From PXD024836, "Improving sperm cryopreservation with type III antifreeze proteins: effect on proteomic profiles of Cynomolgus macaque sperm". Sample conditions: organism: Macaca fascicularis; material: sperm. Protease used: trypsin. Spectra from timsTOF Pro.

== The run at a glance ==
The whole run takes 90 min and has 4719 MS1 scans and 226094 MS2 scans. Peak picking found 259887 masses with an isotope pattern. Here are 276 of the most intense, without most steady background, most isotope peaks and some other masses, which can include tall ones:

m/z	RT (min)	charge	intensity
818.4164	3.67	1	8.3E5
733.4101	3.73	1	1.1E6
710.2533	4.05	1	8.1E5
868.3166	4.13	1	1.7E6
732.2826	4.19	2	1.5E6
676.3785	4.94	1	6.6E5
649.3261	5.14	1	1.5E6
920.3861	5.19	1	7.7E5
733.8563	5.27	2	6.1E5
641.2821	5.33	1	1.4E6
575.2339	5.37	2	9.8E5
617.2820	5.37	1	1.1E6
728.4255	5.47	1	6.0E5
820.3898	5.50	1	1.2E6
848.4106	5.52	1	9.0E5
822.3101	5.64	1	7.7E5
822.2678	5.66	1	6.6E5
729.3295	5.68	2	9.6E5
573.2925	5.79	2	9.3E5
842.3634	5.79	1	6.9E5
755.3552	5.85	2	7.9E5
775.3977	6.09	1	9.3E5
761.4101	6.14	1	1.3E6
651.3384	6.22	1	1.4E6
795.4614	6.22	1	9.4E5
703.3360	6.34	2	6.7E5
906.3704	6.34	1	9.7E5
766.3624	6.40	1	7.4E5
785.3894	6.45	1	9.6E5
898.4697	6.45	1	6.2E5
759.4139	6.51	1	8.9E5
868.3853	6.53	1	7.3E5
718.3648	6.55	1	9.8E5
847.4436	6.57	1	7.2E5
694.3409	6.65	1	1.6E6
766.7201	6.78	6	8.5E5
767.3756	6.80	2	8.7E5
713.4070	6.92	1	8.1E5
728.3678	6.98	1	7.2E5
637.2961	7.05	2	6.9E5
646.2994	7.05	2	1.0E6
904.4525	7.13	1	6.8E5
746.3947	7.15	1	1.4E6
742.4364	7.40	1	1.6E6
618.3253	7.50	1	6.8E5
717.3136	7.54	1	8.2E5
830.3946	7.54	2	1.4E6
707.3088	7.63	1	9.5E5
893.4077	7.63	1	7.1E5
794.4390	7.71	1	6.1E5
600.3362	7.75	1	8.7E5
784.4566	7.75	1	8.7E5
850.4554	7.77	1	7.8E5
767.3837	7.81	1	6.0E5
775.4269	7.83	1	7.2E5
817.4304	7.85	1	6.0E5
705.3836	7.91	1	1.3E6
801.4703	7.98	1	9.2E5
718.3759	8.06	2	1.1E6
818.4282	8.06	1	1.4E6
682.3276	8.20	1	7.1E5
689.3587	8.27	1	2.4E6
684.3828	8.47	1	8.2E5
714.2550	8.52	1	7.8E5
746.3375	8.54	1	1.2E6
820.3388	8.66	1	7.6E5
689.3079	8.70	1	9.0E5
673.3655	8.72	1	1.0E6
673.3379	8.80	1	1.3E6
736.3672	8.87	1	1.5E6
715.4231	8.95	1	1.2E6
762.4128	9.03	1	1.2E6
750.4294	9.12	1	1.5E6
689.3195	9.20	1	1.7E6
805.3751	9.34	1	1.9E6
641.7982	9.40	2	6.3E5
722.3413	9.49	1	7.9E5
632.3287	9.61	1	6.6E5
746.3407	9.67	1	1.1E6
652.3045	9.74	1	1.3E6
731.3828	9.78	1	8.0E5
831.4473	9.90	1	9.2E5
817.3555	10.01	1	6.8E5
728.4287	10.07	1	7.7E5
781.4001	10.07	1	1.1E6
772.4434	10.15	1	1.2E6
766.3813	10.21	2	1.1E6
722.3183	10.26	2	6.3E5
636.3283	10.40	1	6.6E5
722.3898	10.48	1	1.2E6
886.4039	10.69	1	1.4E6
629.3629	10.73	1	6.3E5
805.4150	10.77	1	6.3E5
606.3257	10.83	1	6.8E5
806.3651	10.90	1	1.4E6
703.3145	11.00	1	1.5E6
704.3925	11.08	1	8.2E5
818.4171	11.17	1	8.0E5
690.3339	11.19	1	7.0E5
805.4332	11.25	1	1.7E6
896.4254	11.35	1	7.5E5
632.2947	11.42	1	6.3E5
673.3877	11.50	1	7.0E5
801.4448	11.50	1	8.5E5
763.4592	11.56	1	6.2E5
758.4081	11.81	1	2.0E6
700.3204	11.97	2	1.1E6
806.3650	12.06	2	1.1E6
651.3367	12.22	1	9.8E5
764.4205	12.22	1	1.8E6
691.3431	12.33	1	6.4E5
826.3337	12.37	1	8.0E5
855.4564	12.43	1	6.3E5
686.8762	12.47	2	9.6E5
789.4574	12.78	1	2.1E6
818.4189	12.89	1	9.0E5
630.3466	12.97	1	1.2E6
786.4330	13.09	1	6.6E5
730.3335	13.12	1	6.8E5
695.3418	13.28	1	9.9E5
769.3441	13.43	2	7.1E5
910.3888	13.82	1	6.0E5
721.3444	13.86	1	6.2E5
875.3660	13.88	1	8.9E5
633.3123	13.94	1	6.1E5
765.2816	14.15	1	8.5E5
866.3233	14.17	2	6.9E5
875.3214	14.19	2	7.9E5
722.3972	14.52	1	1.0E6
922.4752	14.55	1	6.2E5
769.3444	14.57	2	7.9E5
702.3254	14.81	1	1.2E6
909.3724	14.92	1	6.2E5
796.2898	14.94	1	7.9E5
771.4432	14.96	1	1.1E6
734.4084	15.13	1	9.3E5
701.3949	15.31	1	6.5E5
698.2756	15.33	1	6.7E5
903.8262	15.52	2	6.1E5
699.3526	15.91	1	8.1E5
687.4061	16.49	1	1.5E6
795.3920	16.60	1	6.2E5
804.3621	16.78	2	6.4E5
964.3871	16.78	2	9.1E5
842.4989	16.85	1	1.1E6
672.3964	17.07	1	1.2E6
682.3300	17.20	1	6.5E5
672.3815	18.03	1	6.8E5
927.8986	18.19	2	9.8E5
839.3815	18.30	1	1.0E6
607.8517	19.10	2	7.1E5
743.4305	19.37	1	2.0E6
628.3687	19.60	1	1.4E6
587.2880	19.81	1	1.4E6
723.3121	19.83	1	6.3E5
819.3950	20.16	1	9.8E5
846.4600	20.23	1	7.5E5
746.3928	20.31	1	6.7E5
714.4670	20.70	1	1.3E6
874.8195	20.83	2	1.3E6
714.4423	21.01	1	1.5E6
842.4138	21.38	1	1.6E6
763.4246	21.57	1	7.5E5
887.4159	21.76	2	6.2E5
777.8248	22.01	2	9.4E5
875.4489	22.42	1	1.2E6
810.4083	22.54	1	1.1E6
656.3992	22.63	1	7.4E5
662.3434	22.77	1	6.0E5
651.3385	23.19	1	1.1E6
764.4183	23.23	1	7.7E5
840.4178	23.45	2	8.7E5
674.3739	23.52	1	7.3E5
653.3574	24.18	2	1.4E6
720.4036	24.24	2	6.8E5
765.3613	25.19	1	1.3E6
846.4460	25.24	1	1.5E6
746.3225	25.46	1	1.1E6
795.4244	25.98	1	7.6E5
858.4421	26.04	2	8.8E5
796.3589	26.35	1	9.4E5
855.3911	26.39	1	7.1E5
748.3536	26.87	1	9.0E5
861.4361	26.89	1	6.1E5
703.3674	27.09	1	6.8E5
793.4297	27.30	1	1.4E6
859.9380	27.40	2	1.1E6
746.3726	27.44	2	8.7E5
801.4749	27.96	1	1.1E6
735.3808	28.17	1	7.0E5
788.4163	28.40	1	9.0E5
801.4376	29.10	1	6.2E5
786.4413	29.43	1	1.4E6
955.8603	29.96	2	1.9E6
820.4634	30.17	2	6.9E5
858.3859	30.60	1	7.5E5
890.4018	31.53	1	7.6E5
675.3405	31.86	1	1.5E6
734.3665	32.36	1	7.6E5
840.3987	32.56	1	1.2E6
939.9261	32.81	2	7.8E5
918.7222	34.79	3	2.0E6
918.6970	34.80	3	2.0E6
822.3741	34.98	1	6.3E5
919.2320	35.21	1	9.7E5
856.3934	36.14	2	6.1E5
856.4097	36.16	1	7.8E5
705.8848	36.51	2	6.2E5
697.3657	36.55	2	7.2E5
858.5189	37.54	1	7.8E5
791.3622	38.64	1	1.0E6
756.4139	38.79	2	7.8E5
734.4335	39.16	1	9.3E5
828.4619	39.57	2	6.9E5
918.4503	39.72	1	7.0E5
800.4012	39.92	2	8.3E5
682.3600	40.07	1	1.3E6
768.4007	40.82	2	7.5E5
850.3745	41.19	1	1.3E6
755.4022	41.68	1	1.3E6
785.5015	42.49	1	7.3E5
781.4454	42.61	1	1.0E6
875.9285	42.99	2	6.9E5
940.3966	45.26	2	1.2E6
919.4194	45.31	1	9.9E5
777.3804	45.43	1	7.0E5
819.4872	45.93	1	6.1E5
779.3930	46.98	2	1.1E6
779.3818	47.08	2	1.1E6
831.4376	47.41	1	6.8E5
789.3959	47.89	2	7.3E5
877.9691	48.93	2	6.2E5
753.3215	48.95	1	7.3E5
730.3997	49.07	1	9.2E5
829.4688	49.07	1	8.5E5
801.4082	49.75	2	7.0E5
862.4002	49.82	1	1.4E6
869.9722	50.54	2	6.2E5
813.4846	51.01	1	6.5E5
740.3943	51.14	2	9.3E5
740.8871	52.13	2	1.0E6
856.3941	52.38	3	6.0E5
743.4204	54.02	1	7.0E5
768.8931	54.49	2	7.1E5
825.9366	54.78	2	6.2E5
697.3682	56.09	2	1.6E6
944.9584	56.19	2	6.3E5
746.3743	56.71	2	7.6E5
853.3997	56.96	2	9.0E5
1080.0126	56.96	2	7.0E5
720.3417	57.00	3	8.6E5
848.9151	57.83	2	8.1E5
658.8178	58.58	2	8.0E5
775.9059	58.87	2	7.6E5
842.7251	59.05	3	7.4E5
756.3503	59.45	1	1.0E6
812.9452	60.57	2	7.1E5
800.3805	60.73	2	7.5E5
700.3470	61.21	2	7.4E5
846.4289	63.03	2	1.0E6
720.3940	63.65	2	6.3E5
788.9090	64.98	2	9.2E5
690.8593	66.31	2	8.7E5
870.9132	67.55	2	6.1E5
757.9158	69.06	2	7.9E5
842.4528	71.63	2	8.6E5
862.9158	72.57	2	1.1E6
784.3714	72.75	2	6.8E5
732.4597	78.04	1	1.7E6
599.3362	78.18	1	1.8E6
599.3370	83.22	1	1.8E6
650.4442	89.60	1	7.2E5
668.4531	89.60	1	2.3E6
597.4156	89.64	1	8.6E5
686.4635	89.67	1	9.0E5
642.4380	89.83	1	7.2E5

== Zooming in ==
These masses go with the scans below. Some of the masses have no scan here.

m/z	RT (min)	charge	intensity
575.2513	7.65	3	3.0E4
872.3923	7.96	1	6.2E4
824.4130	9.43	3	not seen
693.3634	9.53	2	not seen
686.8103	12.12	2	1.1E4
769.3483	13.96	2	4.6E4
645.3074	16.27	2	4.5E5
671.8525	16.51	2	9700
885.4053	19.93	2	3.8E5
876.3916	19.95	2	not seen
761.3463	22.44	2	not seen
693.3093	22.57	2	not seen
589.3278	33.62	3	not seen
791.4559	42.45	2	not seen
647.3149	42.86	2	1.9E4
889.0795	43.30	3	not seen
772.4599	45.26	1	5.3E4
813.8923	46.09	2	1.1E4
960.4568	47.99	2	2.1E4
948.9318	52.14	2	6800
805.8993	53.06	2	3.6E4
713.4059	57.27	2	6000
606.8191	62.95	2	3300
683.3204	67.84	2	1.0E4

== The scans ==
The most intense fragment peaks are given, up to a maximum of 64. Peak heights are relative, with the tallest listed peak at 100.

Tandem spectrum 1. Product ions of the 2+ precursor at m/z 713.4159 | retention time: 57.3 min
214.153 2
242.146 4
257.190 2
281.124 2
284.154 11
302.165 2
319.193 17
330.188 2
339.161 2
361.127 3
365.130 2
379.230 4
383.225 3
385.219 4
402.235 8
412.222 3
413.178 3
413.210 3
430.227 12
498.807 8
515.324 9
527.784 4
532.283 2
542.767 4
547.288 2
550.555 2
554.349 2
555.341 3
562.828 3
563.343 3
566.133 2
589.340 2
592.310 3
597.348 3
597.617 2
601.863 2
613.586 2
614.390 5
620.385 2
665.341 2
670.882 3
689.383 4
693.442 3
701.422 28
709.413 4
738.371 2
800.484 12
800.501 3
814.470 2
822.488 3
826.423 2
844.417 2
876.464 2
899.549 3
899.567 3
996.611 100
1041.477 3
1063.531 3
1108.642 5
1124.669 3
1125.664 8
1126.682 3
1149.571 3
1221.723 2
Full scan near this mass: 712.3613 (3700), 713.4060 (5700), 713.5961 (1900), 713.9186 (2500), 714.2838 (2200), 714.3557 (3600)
Assignments:
402.235,y3
515.324,y4
614.390,y5
701.422,y6
800.501,y7
899.567,y8
996.611,y9
498.807,y9++
1124.669,y10
562.828,y10++
302.165,b3
430.227,b4
385.219,y3-NH3
284.154,b3-H2O
412.222,b4-H2O
214.153,int LQ-CO
242.146,int LQ
383.225,int PVVS
Matches:
1. TSLQPVVSVLNIR 0.99

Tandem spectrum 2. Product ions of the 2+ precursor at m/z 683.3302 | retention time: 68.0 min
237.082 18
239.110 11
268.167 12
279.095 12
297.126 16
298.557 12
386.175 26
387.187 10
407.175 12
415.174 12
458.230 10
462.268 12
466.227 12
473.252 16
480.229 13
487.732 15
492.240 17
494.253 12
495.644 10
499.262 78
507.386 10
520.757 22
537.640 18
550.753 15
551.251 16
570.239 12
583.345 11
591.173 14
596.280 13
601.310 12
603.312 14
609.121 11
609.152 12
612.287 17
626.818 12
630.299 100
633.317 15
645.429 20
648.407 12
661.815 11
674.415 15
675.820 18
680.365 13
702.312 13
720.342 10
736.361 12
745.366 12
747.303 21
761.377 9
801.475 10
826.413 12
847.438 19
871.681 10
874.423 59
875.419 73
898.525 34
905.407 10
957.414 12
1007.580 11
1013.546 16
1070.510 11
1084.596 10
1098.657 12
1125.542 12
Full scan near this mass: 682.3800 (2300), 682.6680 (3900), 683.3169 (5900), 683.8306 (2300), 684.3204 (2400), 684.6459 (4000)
Assignments:
492.240,y4
736.361,y6
239.110,b2
386.175,b3
499.262,b4
630.299,b5
874.423,b7
279.095,y2-NH3
612.287,b5-H2O
Matches:
1. THFLMPFPVNY 0.99

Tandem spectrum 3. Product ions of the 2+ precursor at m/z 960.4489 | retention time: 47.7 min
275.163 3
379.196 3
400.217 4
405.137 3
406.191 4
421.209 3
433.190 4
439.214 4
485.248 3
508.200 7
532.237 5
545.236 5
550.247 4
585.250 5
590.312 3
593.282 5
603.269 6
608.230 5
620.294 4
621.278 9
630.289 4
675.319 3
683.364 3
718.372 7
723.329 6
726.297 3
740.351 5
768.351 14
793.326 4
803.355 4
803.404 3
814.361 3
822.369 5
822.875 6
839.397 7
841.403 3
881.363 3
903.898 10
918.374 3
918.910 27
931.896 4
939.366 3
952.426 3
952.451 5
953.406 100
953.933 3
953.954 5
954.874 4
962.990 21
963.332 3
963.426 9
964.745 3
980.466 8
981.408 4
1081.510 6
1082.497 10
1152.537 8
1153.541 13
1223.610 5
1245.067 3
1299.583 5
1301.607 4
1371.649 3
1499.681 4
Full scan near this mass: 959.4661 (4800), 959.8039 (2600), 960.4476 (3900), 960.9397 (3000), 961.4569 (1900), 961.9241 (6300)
Assignments:
590.312,y6
718.372,y7
980.466,y9
1081.510,y10
1152.537,y11
1499.681,y14
822.369,y16++
903.898,y17++
421.209,b4
550.247,b5
621.278,b6
768.351,b7
839.397,b8
963.426,y9-NH3
532.237,b5-H2O
603.269,b6-H2O
822.875,y16++ 13C
Matches:
1. LYGSEAFATDFQDSAVAK 0.99

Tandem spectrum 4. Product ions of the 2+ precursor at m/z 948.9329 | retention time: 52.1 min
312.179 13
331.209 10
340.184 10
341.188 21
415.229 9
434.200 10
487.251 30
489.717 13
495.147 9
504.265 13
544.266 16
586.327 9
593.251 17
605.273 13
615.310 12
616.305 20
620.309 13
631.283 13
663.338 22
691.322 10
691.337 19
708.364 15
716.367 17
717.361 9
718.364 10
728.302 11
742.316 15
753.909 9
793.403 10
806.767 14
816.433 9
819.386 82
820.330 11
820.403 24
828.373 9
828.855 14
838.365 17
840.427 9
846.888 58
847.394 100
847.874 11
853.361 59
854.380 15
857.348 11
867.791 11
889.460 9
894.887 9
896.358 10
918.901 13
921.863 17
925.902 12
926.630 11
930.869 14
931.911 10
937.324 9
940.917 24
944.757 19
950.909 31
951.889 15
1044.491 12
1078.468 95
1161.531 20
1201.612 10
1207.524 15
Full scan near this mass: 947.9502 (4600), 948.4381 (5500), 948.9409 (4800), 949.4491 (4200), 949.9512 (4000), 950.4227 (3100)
Assignments:
593.251,y5
853.361,y7
1078.468,y9
846.888,y14++
415.229,b4
544.266,b5
691.337,b6
663.338,a6
340.184,int PLE
487.251,int FPLE
615.310,int PLEFQ
847.394,y14++ 13C
Matches:
1. GFPLEFQPQPYSDESR 0.90

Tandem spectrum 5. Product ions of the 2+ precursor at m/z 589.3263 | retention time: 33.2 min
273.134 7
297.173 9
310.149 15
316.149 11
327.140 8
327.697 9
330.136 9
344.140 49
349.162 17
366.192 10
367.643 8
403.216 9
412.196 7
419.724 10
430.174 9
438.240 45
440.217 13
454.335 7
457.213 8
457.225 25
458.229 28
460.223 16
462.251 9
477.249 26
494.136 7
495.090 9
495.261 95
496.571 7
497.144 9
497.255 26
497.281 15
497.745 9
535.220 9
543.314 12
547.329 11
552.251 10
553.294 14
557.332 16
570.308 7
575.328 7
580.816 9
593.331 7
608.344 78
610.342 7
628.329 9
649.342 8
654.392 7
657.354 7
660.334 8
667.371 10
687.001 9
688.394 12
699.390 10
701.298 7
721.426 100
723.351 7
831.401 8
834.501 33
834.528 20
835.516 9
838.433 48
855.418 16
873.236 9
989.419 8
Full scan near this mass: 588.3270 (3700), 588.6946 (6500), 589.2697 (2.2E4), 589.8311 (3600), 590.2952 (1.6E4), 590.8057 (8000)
Assignments:
438.240,y4
495.261,y5
608.344,y6
721.426,y7
834.501,y8
344.140,b3
457.225,b4
570.308,b5
316.149,a3
580.816,p-NH3++
Matches:
1. DDLLLIGPGHK 0.99

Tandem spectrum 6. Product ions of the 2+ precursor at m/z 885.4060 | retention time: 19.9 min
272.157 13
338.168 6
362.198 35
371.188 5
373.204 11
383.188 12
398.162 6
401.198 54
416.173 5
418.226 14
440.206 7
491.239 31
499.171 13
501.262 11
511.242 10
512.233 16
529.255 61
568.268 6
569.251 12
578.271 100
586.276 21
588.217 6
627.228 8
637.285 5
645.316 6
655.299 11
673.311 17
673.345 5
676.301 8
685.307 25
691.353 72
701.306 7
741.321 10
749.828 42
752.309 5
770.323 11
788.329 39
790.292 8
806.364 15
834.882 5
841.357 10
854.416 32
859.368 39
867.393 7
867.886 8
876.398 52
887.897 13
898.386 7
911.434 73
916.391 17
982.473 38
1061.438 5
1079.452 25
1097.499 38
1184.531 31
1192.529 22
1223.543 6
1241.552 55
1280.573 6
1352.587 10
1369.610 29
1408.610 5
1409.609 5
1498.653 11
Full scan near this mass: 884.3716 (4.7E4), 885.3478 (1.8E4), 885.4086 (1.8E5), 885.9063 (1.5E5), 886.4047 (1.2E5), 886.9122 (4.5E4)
Assignments:
362.198,y3
491.239,y4
578.271,y5
691.353,y6
854.416,y7
911.434,y8
982.473,y9
1097.499,y10
1184.531,y11
1241.552,y12
1369.610,y13
685.307,y13++
1498.653,y14
749.828,y14++
806.364,y15++
834.882,y16++
272.157,b3
401.198,b4
529.255,b5
586.276,b6
673.311,b7
788.329,b8
859.368,b9
916.391,b10
1079.452,b11
1192.529,b12
1408.610,b14
673.345,y6-H2O
1223.543,y12-H2O
1352.587,y13-NH3
676.301,y13-H2O++
741.321,y14-NH3++
383.188,b4-H2O
511.242,b5-H2O
512.233,b5-NH3
568.268,b6-H2O
569.251,b6-NH3
655.299,b7-H2O
770.323,b8-H2O
841.357,b9-H2O
898.386,b10-H2O
1061.438,b11-H2O
373.204,a4
501.262,a5
645.316,a7
876.398,p-H2O++
371.188,int IEQ
1409.609,b14 13C
Matches:
1. TGIEQGSDAGYLSESQK 0.99

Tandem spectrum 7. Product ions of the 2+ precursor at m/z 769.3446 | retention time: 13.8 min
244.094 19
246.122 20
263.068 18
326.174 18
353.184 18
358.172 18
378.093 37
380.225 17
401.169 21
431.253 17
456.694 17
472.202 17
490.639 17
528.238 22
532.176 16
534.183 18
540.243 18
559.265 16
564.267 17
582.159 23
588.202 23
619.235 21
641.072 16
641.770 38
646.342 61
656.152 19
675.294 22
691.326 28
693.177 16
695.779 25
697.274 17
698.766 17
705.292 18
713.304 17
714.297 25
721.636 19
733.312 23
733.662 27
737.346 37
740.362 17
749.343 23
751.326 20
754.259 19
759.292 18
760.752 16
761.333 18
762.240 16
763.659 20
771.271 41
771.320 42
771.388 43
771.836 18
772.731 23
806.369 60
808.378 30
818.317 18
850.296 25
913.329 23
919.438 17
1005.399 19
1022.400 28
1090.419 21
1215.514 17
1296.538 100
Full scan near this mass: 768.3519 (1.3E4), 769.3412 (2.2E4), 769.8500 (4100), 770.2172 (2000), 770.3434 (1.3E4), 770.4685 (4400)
Assignments:
431.253,y4
646.342,y7
806.369,y8
919.438,y9
1296.538,y12
472.202,b4
619.235,b5
714.297,b6-H2O
1090.419,b10-NH3
737.346,p-CH4SO++
Matches:
1. IQDDM(ox)IC(cam)AGSVQGK 0.85

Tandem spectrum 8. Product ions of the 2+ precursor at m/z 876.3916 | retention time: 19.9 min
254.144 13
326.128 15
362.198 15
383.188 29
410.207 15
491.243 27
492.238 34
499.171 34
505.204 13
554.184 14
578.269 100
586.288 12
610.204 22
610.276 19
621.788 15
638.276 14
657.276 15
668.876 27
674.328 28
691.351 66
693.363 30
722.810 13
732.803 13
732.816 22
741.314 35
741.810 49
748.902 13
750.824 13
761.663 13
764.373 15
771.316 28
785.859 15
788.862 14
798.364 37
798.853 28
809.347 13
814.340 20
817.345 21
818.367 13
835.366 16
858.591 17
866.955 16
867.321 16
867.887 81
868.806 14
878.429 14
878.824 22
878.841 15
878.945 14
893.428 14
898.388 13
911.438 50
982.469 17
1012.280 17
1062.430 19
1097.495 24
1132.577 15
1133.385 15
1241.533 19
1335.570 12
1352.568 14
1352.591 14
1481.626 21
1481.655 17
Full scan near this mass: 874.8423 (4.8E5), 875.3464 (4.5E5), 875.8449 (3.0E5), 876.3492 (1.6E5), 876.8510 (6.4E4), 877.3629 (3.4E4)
Compared with scan 6, the neutral mass is about 18.03 Da lighter. Recurring here: scan 6's y3, y4, y5, y6, y8, y9, y10 and y12.
Assignments:
362.198,y3
491.243,y4
578.269,y5
691.351,y6
911.438,y8
982.469,y9
1097.495,y10
1241.533,y12
254.144,b3
383.188,b4
898.388,b10
674.328,y6-NH3
893.428,y8-H2O
1352.591,y13-NH3
1481.626,y14-NH3
741.314,y14-NH3++
638.276,b7-NH3
867.887,p-NH3++
741.810,y14-NH3++ 13C
Matches:
1. T(-h2o)GIEQGSDAGYLSESQK 0.80
2. TGIE(-h2o)QGSDAGYLSESQK 0.10
The peaks do not settle the modification site.

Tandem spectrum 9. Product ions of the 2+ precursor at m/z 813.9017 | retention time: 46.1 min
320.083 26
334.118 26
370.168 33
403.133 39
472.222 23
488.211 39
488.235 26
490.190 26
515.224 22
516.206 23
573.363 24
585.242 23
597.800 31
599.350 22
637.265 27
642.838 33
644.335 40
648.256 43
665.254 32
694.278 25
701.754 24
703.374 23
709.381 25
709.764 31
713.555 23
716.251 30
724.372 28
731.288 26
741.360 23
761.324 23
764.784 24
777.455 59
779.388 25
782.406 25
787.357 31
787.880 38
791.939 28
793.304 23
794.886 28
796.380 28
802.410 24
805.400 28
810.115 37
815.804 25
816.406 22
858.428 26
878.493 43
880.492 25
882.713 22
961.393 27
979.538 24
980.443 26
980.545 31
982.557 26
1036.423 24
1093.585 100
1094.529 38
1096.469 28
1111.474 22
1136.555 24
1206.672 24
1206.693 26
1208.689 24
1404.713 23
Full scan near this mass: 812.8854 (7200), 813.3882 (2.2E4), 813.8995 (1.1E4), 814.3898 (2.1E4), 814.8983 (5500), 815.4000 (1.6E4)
Assignments:
573.363,y5
777.455,y7
878.493,y8
979.538,y9
1093.585,y10
1206.693,y11
320.083,b3
648.256,b6
1404.713,y13-H2O
703.374,y13-NH3++
403.133,b4-H2O
516.206,b5-H2O
731.288,b7-H2O
1036.423,b10-H2O
805.400,p-NH3++
Matches:
1. GM(ox)DTINTTFGTAIIR 0.90

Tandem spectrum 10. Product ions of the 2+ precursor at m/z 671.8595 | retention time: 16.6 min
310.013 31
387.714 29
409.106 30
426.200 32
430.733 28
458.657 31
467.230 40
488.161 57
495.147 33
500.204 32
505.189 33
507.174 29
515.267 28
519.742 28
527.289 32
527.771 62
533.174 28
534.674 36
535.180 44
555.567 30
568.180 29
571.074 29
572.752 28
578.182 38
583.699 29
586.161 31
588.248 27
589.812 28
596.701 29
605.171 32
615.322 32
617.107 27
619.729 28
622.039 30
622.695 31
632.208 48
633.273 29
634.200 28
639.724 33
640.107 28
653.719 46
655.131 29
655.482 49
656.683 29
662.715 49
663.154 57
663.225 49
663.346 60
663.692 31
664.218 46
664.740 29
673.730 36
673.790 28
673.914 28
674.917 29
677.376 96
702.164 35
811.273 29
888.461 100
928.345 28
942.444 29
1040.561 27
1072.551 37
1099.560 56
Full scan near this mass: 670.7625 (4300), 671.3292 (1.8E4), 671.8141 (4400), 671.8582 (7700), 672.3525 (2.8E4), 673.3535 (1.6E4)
Assignments:
677.376,b5
387.714,b6++
888.461,b7
1099.560,b9
589.812,b10-H2O++
663.346,p-NH3++
Matches:
1. FYRPIPNPNPK 0.35

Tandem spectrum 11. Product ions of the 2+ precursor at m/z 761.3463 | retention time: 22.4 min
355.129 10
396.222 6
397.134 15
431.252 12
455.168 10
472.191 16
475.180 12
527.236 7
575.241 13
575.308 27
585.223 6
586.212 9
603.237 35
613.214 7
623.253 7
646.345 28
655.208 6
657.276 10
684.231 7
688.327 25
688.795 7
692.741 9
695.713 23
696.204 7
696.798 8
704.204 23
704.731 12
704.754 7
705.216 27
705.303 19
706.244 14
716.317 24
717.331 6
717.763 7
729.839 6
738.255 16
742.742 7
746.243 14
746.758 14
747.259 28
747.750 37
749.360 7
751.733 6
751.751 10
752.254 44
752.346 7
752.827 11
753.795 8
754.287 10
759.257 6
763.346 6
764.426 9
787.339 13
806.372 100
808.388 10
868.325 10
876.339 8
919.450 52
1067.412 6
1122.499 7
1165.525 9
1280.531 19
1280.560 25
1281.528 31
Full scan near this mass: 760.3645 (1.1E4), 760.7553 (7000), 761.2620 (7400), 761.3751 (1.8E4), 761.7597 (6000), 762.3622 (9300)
Compared with scan 7, the neutral mass is about 16.00 Da lighter. Shared peaks include that scan's b4, y4, y7, y8 and y9. Shifted by that mass: that scan's b5 to 603.237, y12 to 1280.560.
Assignments:
431.252,y4
575.308,y6
646.345,y7
806.372,y8
919.450,y9
1165.525,y11
1280.560,y12
472.191,b4
603.237,b5
716.317,b6
876.339,b7
455.168,b4-NH3
585.223,b5-H2O
586.212,b5-NH3
575.241,a5
688.327,a6
752.346,p-H2O++
752.827,p-NH3++
475.180,int DDMI
Matches:
1. IQDDMIC(cam)AGSVQGK 0.90

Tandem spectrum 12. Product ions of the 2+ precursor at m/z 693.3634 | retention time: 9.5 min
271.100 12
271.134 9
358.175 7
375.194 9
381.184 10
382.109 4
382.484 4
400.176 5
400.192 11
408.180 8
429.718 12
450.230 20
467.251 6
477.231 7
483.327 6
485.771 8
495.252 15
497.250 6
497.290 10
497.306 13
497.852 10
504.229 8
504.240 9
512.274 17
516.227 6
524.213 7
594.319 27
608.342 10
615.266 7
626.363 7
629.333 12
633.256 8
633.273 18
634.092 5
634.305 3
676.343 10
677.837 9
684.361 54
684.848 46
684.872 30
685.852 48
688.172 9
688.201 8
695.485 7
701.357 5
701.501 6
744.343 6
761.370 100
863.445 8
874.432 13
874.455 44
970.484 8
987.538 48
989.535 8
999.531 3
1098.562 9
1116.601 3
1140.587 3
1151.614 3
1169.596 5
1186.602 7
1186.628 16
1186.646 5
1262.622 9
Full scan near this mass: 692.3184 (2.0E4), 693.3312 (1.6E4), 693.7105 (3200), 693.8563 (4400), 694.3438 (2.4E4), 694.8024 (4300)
Assignments:
375.194,y3
504.240,y4
633.273,y5
761.370,y6
874.455,y7
987.538,y8
1186.646,y10
629.333,y11++
271.134,b3
512.274,b5
1140.587,b10
358.175,y3-NH3
615.266,y5-H2O
744.343,y6-NH3
485.771,y8-NH3++
1098.562,y9-NH3
1169.596,y10-NH3
381.184,b4-H2O
495.252,b5-NH3
608.342,b6-NH3
684.361,p-H2O++
684.848,p-NH3++
483.327,int QLLK
516.227,int KEEE
Matches:
1. QAAQLLKEEEAR 0.99

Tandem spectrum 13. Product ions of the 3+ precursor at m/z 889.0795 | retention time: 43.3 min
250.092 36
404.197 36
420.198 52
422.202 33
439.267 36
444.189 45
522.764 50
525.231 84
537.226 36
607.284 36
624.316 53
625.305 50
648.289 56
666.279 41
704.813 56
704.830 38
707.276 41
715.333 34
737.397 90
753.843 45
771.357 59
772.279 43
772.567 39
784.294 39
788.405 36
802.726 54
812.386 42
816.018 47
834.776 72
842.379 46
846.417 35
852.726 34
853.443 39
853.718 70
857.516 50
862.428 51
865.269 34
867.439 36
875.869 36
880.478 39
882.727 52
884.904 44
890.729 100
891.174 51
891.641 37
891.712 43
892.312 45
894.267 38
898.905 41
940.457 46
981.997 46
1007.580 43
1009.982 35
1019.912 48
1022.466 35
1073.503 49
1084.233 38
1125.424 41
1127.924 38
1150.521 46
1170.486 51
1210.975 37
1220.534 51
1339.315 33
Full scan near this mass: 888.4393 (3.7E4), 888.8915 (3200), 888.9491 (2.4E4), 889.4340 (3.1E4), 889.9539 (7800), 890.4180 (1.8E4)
Assignments:
624.316,y6
737.397,y7
771.357,b15++
884.904,b17++
420.198,y4-H2O
607.284,y6-NH3
648.289,b13-H2O++
704.830,b14-H2O++
Matches:
1. IESSSSHVAEGQTLDLNC(cam)LVSGQPH 0.55

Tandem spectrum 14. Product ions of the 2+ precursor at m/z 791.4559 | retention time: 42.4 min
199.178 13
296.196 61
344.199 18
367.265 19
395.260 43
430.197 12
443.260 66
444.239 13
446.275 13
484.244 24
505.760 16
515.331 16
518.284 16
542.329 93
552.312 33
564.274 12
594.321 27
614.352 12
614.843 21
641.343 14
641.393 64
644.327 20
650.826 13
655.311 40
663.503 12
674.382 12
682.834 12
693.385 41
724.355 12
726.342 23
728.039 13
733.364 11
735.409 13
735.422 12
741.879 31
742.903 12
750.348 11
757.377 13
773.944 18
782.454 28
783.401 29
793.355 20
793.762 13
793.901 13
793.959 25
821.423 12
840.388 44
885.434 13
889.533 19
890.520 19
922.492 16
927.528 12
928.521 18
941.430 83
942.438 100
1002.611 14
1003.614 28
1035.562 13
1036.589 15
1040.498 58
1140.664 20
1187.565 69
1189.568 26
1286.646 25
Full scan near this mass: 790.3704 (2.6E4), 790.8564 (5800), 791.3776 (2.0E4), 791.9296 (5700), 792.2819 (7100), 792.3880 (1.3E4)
Assignments:
889.533,y8
1002.611,y9
693.385,b6
922.492,b8
199.178,a2
782.454,p-H2O++
Matches:
1. LLESHIQTITSIVK 0.60

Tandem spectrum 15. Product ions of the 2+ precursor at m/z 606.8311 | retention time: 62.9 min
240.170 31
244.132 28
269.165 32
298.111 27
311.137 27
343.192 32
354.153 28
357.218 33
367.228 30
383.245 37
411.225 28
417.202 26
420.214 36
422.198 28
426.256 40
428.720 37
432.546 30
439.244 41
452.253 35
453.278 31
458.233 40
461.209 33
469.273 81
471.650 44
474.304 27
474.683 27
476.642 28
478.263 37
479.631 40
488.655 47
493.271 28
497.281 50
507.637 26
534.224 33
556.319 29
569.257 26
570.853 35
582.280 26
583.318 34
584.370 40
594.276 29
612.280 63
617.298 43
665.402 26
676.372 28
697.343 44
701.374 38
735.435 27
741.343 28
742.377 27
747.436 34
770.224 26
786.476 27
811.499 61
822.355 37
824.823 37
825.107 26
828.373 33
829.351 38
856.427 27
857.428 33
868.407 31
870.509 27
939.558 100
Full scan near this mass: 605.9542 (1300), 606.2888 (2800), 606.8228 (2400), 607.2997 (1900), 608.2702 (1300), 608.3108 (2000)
Assignments:
584.370,y5
811.499,y7
939.558,y8
742.377,b7
856.427,b8
453.278,y4-H2O
612.280,b6-NH3
Matches:
1. S(-h2o)GFQINLNPLK 0.40

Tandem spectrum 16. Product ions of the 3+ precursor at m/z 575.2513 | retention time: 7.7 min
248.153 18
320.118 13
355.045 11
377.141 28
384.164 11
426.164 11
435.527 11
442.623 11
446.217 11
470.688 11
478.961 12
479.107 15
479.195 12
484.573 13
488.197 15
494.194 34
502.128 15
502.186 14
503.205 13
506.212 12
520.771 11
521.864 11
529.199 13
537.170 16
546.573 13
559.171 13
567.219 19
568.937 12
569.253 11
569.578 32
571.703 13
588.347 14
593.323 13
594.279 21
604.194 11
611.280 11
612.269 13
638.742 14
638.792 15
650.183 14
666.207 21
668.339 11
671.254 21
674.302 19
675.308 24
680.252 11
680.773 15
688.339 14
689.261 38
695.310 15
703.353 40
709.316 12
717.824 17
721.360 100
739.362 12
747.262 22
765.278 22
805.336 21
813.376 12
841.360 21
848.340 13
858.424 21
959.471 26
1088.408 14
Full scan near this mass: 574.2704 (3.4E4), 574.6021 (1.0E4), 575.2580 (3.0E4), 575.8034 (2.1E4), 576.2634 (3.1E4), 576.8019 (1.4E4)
Assignments:
248.153,y2
721.360,y7
858.424,y8
959.471,y9
674.302,y12++
717.824,y13++
377.141,b4
537.170,b5
666.207,b6
765.278,b7
502.186,b9++
638.742,b12++
689.261,b13++
703.353,y7-H2O
520.771,y10-H2O++
709.316,y13-NH3++
747.262,b7-H2O
680.252,b13-H2O++
569.253,p-H2O+++
569.578,p-NH3+++
320.118,int S(-h2o)YS
Matches:
1. GS(-h2o)YSC(cam)EVTHEGSTVTK 0.80
2. GSYS(-h2o)C(cam)EVTHEGSTVTK 0.05
The peaks do not settle the modification site.

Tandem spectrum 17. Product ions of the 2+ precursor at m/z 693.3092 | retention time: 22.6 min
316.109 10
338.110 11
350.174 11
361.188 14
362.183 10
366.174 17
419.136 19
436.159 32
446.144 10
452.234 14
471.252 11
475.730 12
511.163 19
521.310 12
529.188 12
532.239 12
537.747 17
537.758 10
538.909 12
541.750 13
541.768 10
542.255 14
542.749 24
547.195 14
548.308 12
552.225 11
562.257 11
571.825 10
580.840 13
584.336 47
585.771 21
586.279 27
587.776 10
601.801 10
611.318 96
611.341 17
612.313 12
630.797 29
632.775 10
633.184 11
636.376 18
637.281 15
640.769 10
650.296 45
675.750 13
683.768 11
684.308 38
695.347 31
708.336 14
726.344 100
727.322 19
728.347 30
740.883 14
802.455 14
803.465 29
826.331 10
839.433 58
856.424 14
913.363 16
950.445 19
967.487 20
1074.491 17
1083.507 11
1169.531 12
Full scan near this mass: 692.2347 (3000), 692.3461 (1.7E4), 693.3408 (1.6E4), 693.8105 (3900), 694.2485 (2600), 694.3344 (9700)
Assignments:
361.188,y3
611.318,y5
726.344,y6
839.433,y7
967.487,y8
541.768,y9++
1169.531,y10
419.136,b4
547.195,b5
708.336,y6-H2O
950.445,y8-NH3
475.730,y8-NH3++
529.188,b5-H2O
684.308,p-H2O++
366.174,int IDH
Matches:
1. SESDQIDHLADR 0.99

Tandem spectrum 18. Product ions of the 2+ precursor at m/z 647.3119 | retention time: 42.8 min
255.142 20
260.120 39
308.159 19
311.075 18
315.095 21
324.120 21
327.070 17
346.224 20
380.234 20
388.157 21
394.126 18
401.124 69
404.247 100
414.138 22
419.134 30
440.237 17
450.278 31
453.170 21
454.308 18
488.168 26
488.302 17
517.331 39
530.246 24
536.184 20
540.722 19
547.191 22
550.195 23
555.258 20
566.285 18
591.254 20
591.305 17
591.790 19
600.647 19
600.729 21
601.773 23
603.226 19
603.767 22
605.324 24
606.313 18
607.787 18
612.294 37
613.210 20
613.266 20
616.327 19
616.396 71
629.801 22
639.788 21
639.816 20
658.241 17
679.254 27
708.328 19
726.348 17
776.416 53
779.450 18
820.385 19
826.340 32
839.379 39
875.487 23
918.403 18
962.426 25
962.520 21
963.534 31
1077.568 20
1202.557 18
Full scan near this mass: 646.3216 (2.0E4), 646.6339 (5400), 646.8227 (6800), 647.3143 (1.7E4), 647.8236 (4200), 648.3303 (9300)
Assignments:
404.247,y4
517.331,y5
616.396,y6
776.416,y7
875.487,y8
962.520,y9
1077.568,y10
419.134,b4
401.124,b4-H2O
Matches:
1. TDDSVC(cam)VLGISK 0.99

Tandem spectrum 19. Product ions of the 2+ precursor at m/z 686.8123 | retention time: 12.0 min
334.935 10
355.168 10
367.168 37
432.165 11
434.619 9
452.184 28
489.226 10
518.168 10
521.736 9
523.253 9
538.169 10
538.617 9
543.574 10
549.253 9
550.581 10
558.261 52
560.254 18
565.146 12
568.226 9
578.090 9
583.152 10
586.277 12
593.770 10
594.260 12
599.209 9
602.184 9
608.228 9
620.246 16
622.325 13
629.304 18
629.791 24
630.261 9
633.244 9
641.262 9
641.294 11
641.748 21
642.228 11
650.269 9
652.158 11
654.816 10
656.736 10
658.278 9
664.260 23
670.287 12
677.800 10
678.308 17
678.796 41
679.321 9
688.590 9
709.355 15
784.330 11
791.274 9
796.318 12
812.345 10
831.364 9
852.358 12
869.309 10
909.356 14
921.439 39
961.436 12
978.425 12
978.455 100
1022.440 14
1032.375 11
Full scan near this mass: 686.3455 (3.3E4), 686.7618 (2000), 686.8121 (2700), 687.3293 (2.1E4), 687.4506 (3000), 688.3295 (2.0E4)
Assignments:
622.325,y6
709.355,y7
921.439,y9
978.455,y10
558.261,y11++
593.770,y12++
629.304,y13++
452.184,b5
664.260,b7
961.436,y10-NH3
549.253,y11-H2O++
677.800,p-H2O++
Matches:
1. N(deam)AAHGPDSFASAAR 0.80

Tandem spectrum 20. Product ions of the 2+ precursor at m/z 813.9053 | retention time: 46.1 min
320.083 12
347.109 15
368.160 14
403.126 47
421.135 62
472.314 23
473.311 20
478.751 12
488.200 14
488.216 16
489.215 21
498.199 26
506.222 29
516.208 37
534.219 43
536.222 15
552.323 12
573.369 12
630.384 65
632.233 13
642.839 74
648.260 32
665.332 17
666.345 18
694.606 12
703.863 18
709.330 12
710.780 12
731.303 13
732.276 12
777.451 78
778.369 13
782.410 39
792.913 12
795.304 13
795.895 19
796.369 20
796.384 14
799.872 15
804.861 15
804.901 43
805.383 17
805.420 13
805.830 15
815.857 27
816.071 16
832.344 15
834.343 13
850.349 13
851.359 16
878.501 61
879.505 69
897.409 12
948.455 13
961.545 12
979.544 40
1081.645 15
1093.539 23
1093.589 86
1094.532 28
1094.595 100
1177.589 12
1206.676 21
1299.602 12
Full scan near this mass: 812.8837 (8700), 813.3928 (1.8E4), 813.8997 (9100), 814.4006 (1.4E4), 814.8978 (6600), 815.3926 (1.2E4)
Same precursor as scan 9 and at about the same time. Shared peaks include that scan's b3, b6, y5, y7, y8, y9, y10 and y11.
Assignments:
472.314,y4
573.369,y5
630.384,y6
777.451,y7
878.501,y8
979.544,y9
1093.589,y10
1206.676,y11
320.083,b3
421.135,b4
534.219,b5
648.260,b6
850.349,b8
961.545,y9-H2O
403.126,b4-H2O
516.208,b5-H2O
731.303,b7-H2O
732.276,b7-NH3
832.344,b8-H2O
506.222,a5
804.901,p-H2O++
805.383,p-NH3++
1094.595,y10 13C
Matches:
1. GM(ox)DTINTTFGTAIIR 0.99

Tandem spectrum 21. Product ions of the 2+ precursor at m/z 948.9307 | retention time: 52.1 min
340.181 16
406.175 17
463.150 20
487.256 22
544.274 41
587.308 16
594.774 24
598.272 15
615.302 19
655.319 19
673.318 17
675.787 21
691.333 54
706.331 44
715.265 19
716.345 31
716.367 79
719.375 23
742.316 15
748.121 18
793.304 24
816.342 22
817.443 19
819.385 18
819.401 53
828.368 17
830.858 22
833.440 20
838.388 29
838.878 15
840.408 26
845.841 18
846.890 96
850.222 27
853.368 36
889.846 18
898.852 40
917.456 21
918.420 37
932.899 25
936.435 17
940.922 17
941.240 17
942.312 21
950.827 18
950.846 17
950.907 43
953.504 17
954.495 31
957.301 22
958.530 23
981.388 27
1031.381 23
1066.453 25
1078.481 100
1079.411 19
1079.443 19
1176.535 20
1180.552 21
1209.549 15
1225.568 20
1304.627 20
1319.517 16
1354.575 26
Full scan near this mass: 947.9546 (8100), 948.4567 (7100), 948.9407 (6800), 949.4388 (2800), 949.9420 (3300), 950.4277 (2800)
Same precursor as scan 4 and at about the same time. Recurring here: that scan's b5, b6, y7, y9 and y14++.
Assignments:
853.368,y7
1078.481,y9
846.890,y14++
544.274,b5
691.333,b6
819.401,b7
1304.627,b11
594.774,y10-H2O++
838.388,y14-NH3++
487.256,int FPLE
Matches:
1. GFPLEFQPQPYSDESR 0.60

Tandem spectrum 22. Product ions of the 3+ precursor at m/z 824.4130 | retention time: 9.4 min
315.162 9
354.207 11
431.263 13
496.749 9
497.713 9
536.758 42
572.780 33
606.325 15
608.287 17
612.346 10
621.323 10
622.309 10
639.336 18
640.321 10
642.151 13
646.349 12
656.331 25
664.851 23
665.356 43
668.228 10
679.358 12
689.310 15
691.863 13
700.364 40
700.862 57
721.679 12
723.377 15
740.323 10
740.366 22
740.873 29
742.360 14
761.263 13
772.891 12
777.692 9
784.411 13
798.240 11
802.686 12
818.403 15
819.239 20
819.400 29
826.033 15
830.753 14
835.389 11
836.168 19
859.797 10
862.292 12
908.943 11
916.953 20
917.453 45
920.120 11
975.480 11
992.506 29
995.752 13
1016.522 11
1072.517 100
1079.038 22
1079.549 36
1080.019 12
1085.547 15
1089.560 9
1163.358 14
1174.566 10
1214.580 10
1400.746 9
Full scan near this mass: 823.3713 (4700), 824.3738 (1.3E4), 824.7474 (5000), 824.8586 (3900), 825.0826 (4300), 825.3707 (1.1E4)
Assignments:
975.480,y10
1072.517,y11
536.758,y11++
1214.580,y13
740.366,y16++
916.953,y19++
1079.038,y22++
315.162,b3
639.336,b6
992.506,b9
496.749,b9++
1089.560,b10
664.851,b13++
700.364,b14++
742.360,y7-H2O
621.323,b6-H2O
622.309,b6-NH3
656.331,b13-NH3++
818.403,p-H2O+++
700.862,b14++ 13C
740.873,y16++ 13C
1079.549,y22++ 13C
Matches:
1. DKAPVQPQQPPAAAPGGTDEKPSGK 0.90

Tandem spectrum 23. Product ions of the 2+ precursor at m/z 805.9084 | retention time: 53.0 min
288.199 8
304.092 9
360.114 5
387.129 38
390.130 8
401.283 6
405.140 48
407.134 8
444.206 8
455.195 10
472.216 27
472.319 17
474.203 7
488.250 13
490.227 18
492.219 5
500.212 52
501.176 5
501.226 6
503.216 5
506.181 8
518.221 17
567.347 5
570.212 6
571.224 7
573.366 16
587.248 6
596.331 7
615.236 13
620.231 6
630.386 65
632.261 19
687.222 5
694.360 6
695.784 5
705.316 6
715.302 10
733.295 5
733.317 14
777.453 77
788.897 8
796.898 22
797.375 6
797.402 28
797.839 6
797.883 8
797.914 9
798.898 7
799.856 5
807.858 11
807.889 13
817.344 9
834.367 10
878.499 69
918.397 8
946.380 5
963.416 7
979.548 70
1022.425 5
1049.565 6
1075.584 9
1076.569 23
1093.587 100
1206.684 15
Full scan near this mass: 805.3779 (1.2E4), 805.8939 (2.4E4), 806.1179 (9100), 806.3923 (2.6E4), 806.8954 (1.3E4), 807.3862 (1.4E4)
Compared with scan 9, this peptide measures about 15.99 Da lighter. Shared peaks include scan 9's y5, y7, y8, y9 and y10. Moved by the same mass: that scan's b3 to 304.092, b6 to 632.261.
Assignments:
288.199,y2
401.283,y3
472.319,y4
573.366,y5
630.386,y6
777.453,y7
878.499,y8
979.548,y9
1093.587,y10
304.092,b3
405.140,b4
518.221,b5
632.261,b6
733.317,b7
1075.584,y10-H2O
1076.569,y10-NH3
387.129,b4-H2O
500.212,b5-H2O
615.236,b6-NH3
715.302,b7-H2O
963.416,b9-H2O
490.227,a5
705.316,a7
796.898,p-H2O++
444.206,int DTIN
797.402,p-H2O++ 13C
Matches:
1. GMDTINTTFGTAIIR 0.99

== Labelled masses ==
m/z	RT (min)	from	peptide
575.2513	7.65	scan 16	GS(-h2o)YSC(cam)EVTHEGSTVTK (site uncertain)
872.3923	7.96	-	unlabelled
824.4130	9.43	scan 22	DKAPVQPQQPPAAAPGGTDEKPSGK
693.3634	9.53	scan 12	QAAQLLKEEEAR
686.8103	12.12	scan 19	N(deam)AAHGPDSFASAAR (uncertain)
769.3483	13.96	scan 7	IQDDM(ox)IC(cam)AGSVQGK
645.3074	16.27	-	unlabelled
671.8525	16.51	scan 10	FYRPIPNPNPK (only a guess)
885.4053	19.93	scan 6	TGIEQGSDAGYLSESQK
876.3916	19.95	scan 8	T(-h2o)GIEQGSDAGYLSESQK (site uncertain)
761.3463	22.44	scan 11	IQDDMIC(cam)AGSVQGK
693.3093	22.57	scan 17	SESDQIDHLADR
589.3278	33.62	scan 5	DDLLLIGPGHK
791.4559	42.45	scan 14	LLESHIQTITSIVK (uncertain)
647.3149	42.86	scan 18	TDDSVC(cam)VLGISK
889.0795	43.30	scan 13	IESSSSHVAEGQTLDLNC(cam)LVSGQPH (uncertain)
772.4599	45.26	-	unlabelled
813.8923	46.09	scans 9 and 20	GM(ox)DTINTTFGTAIIR
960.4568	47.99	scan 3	LYGSEAFATDFQDSAVAK
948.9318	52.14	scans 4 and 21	GFPLEFQPQPYSDESR
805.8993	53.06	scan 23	GMDTINTTFGTAIIR
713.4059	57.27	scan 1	TSLQPVVSVLNIR
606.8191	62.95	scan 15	S(-h2o)GFQINLNPLK (only a guess)
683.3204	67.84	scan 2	THFLMPFPVNY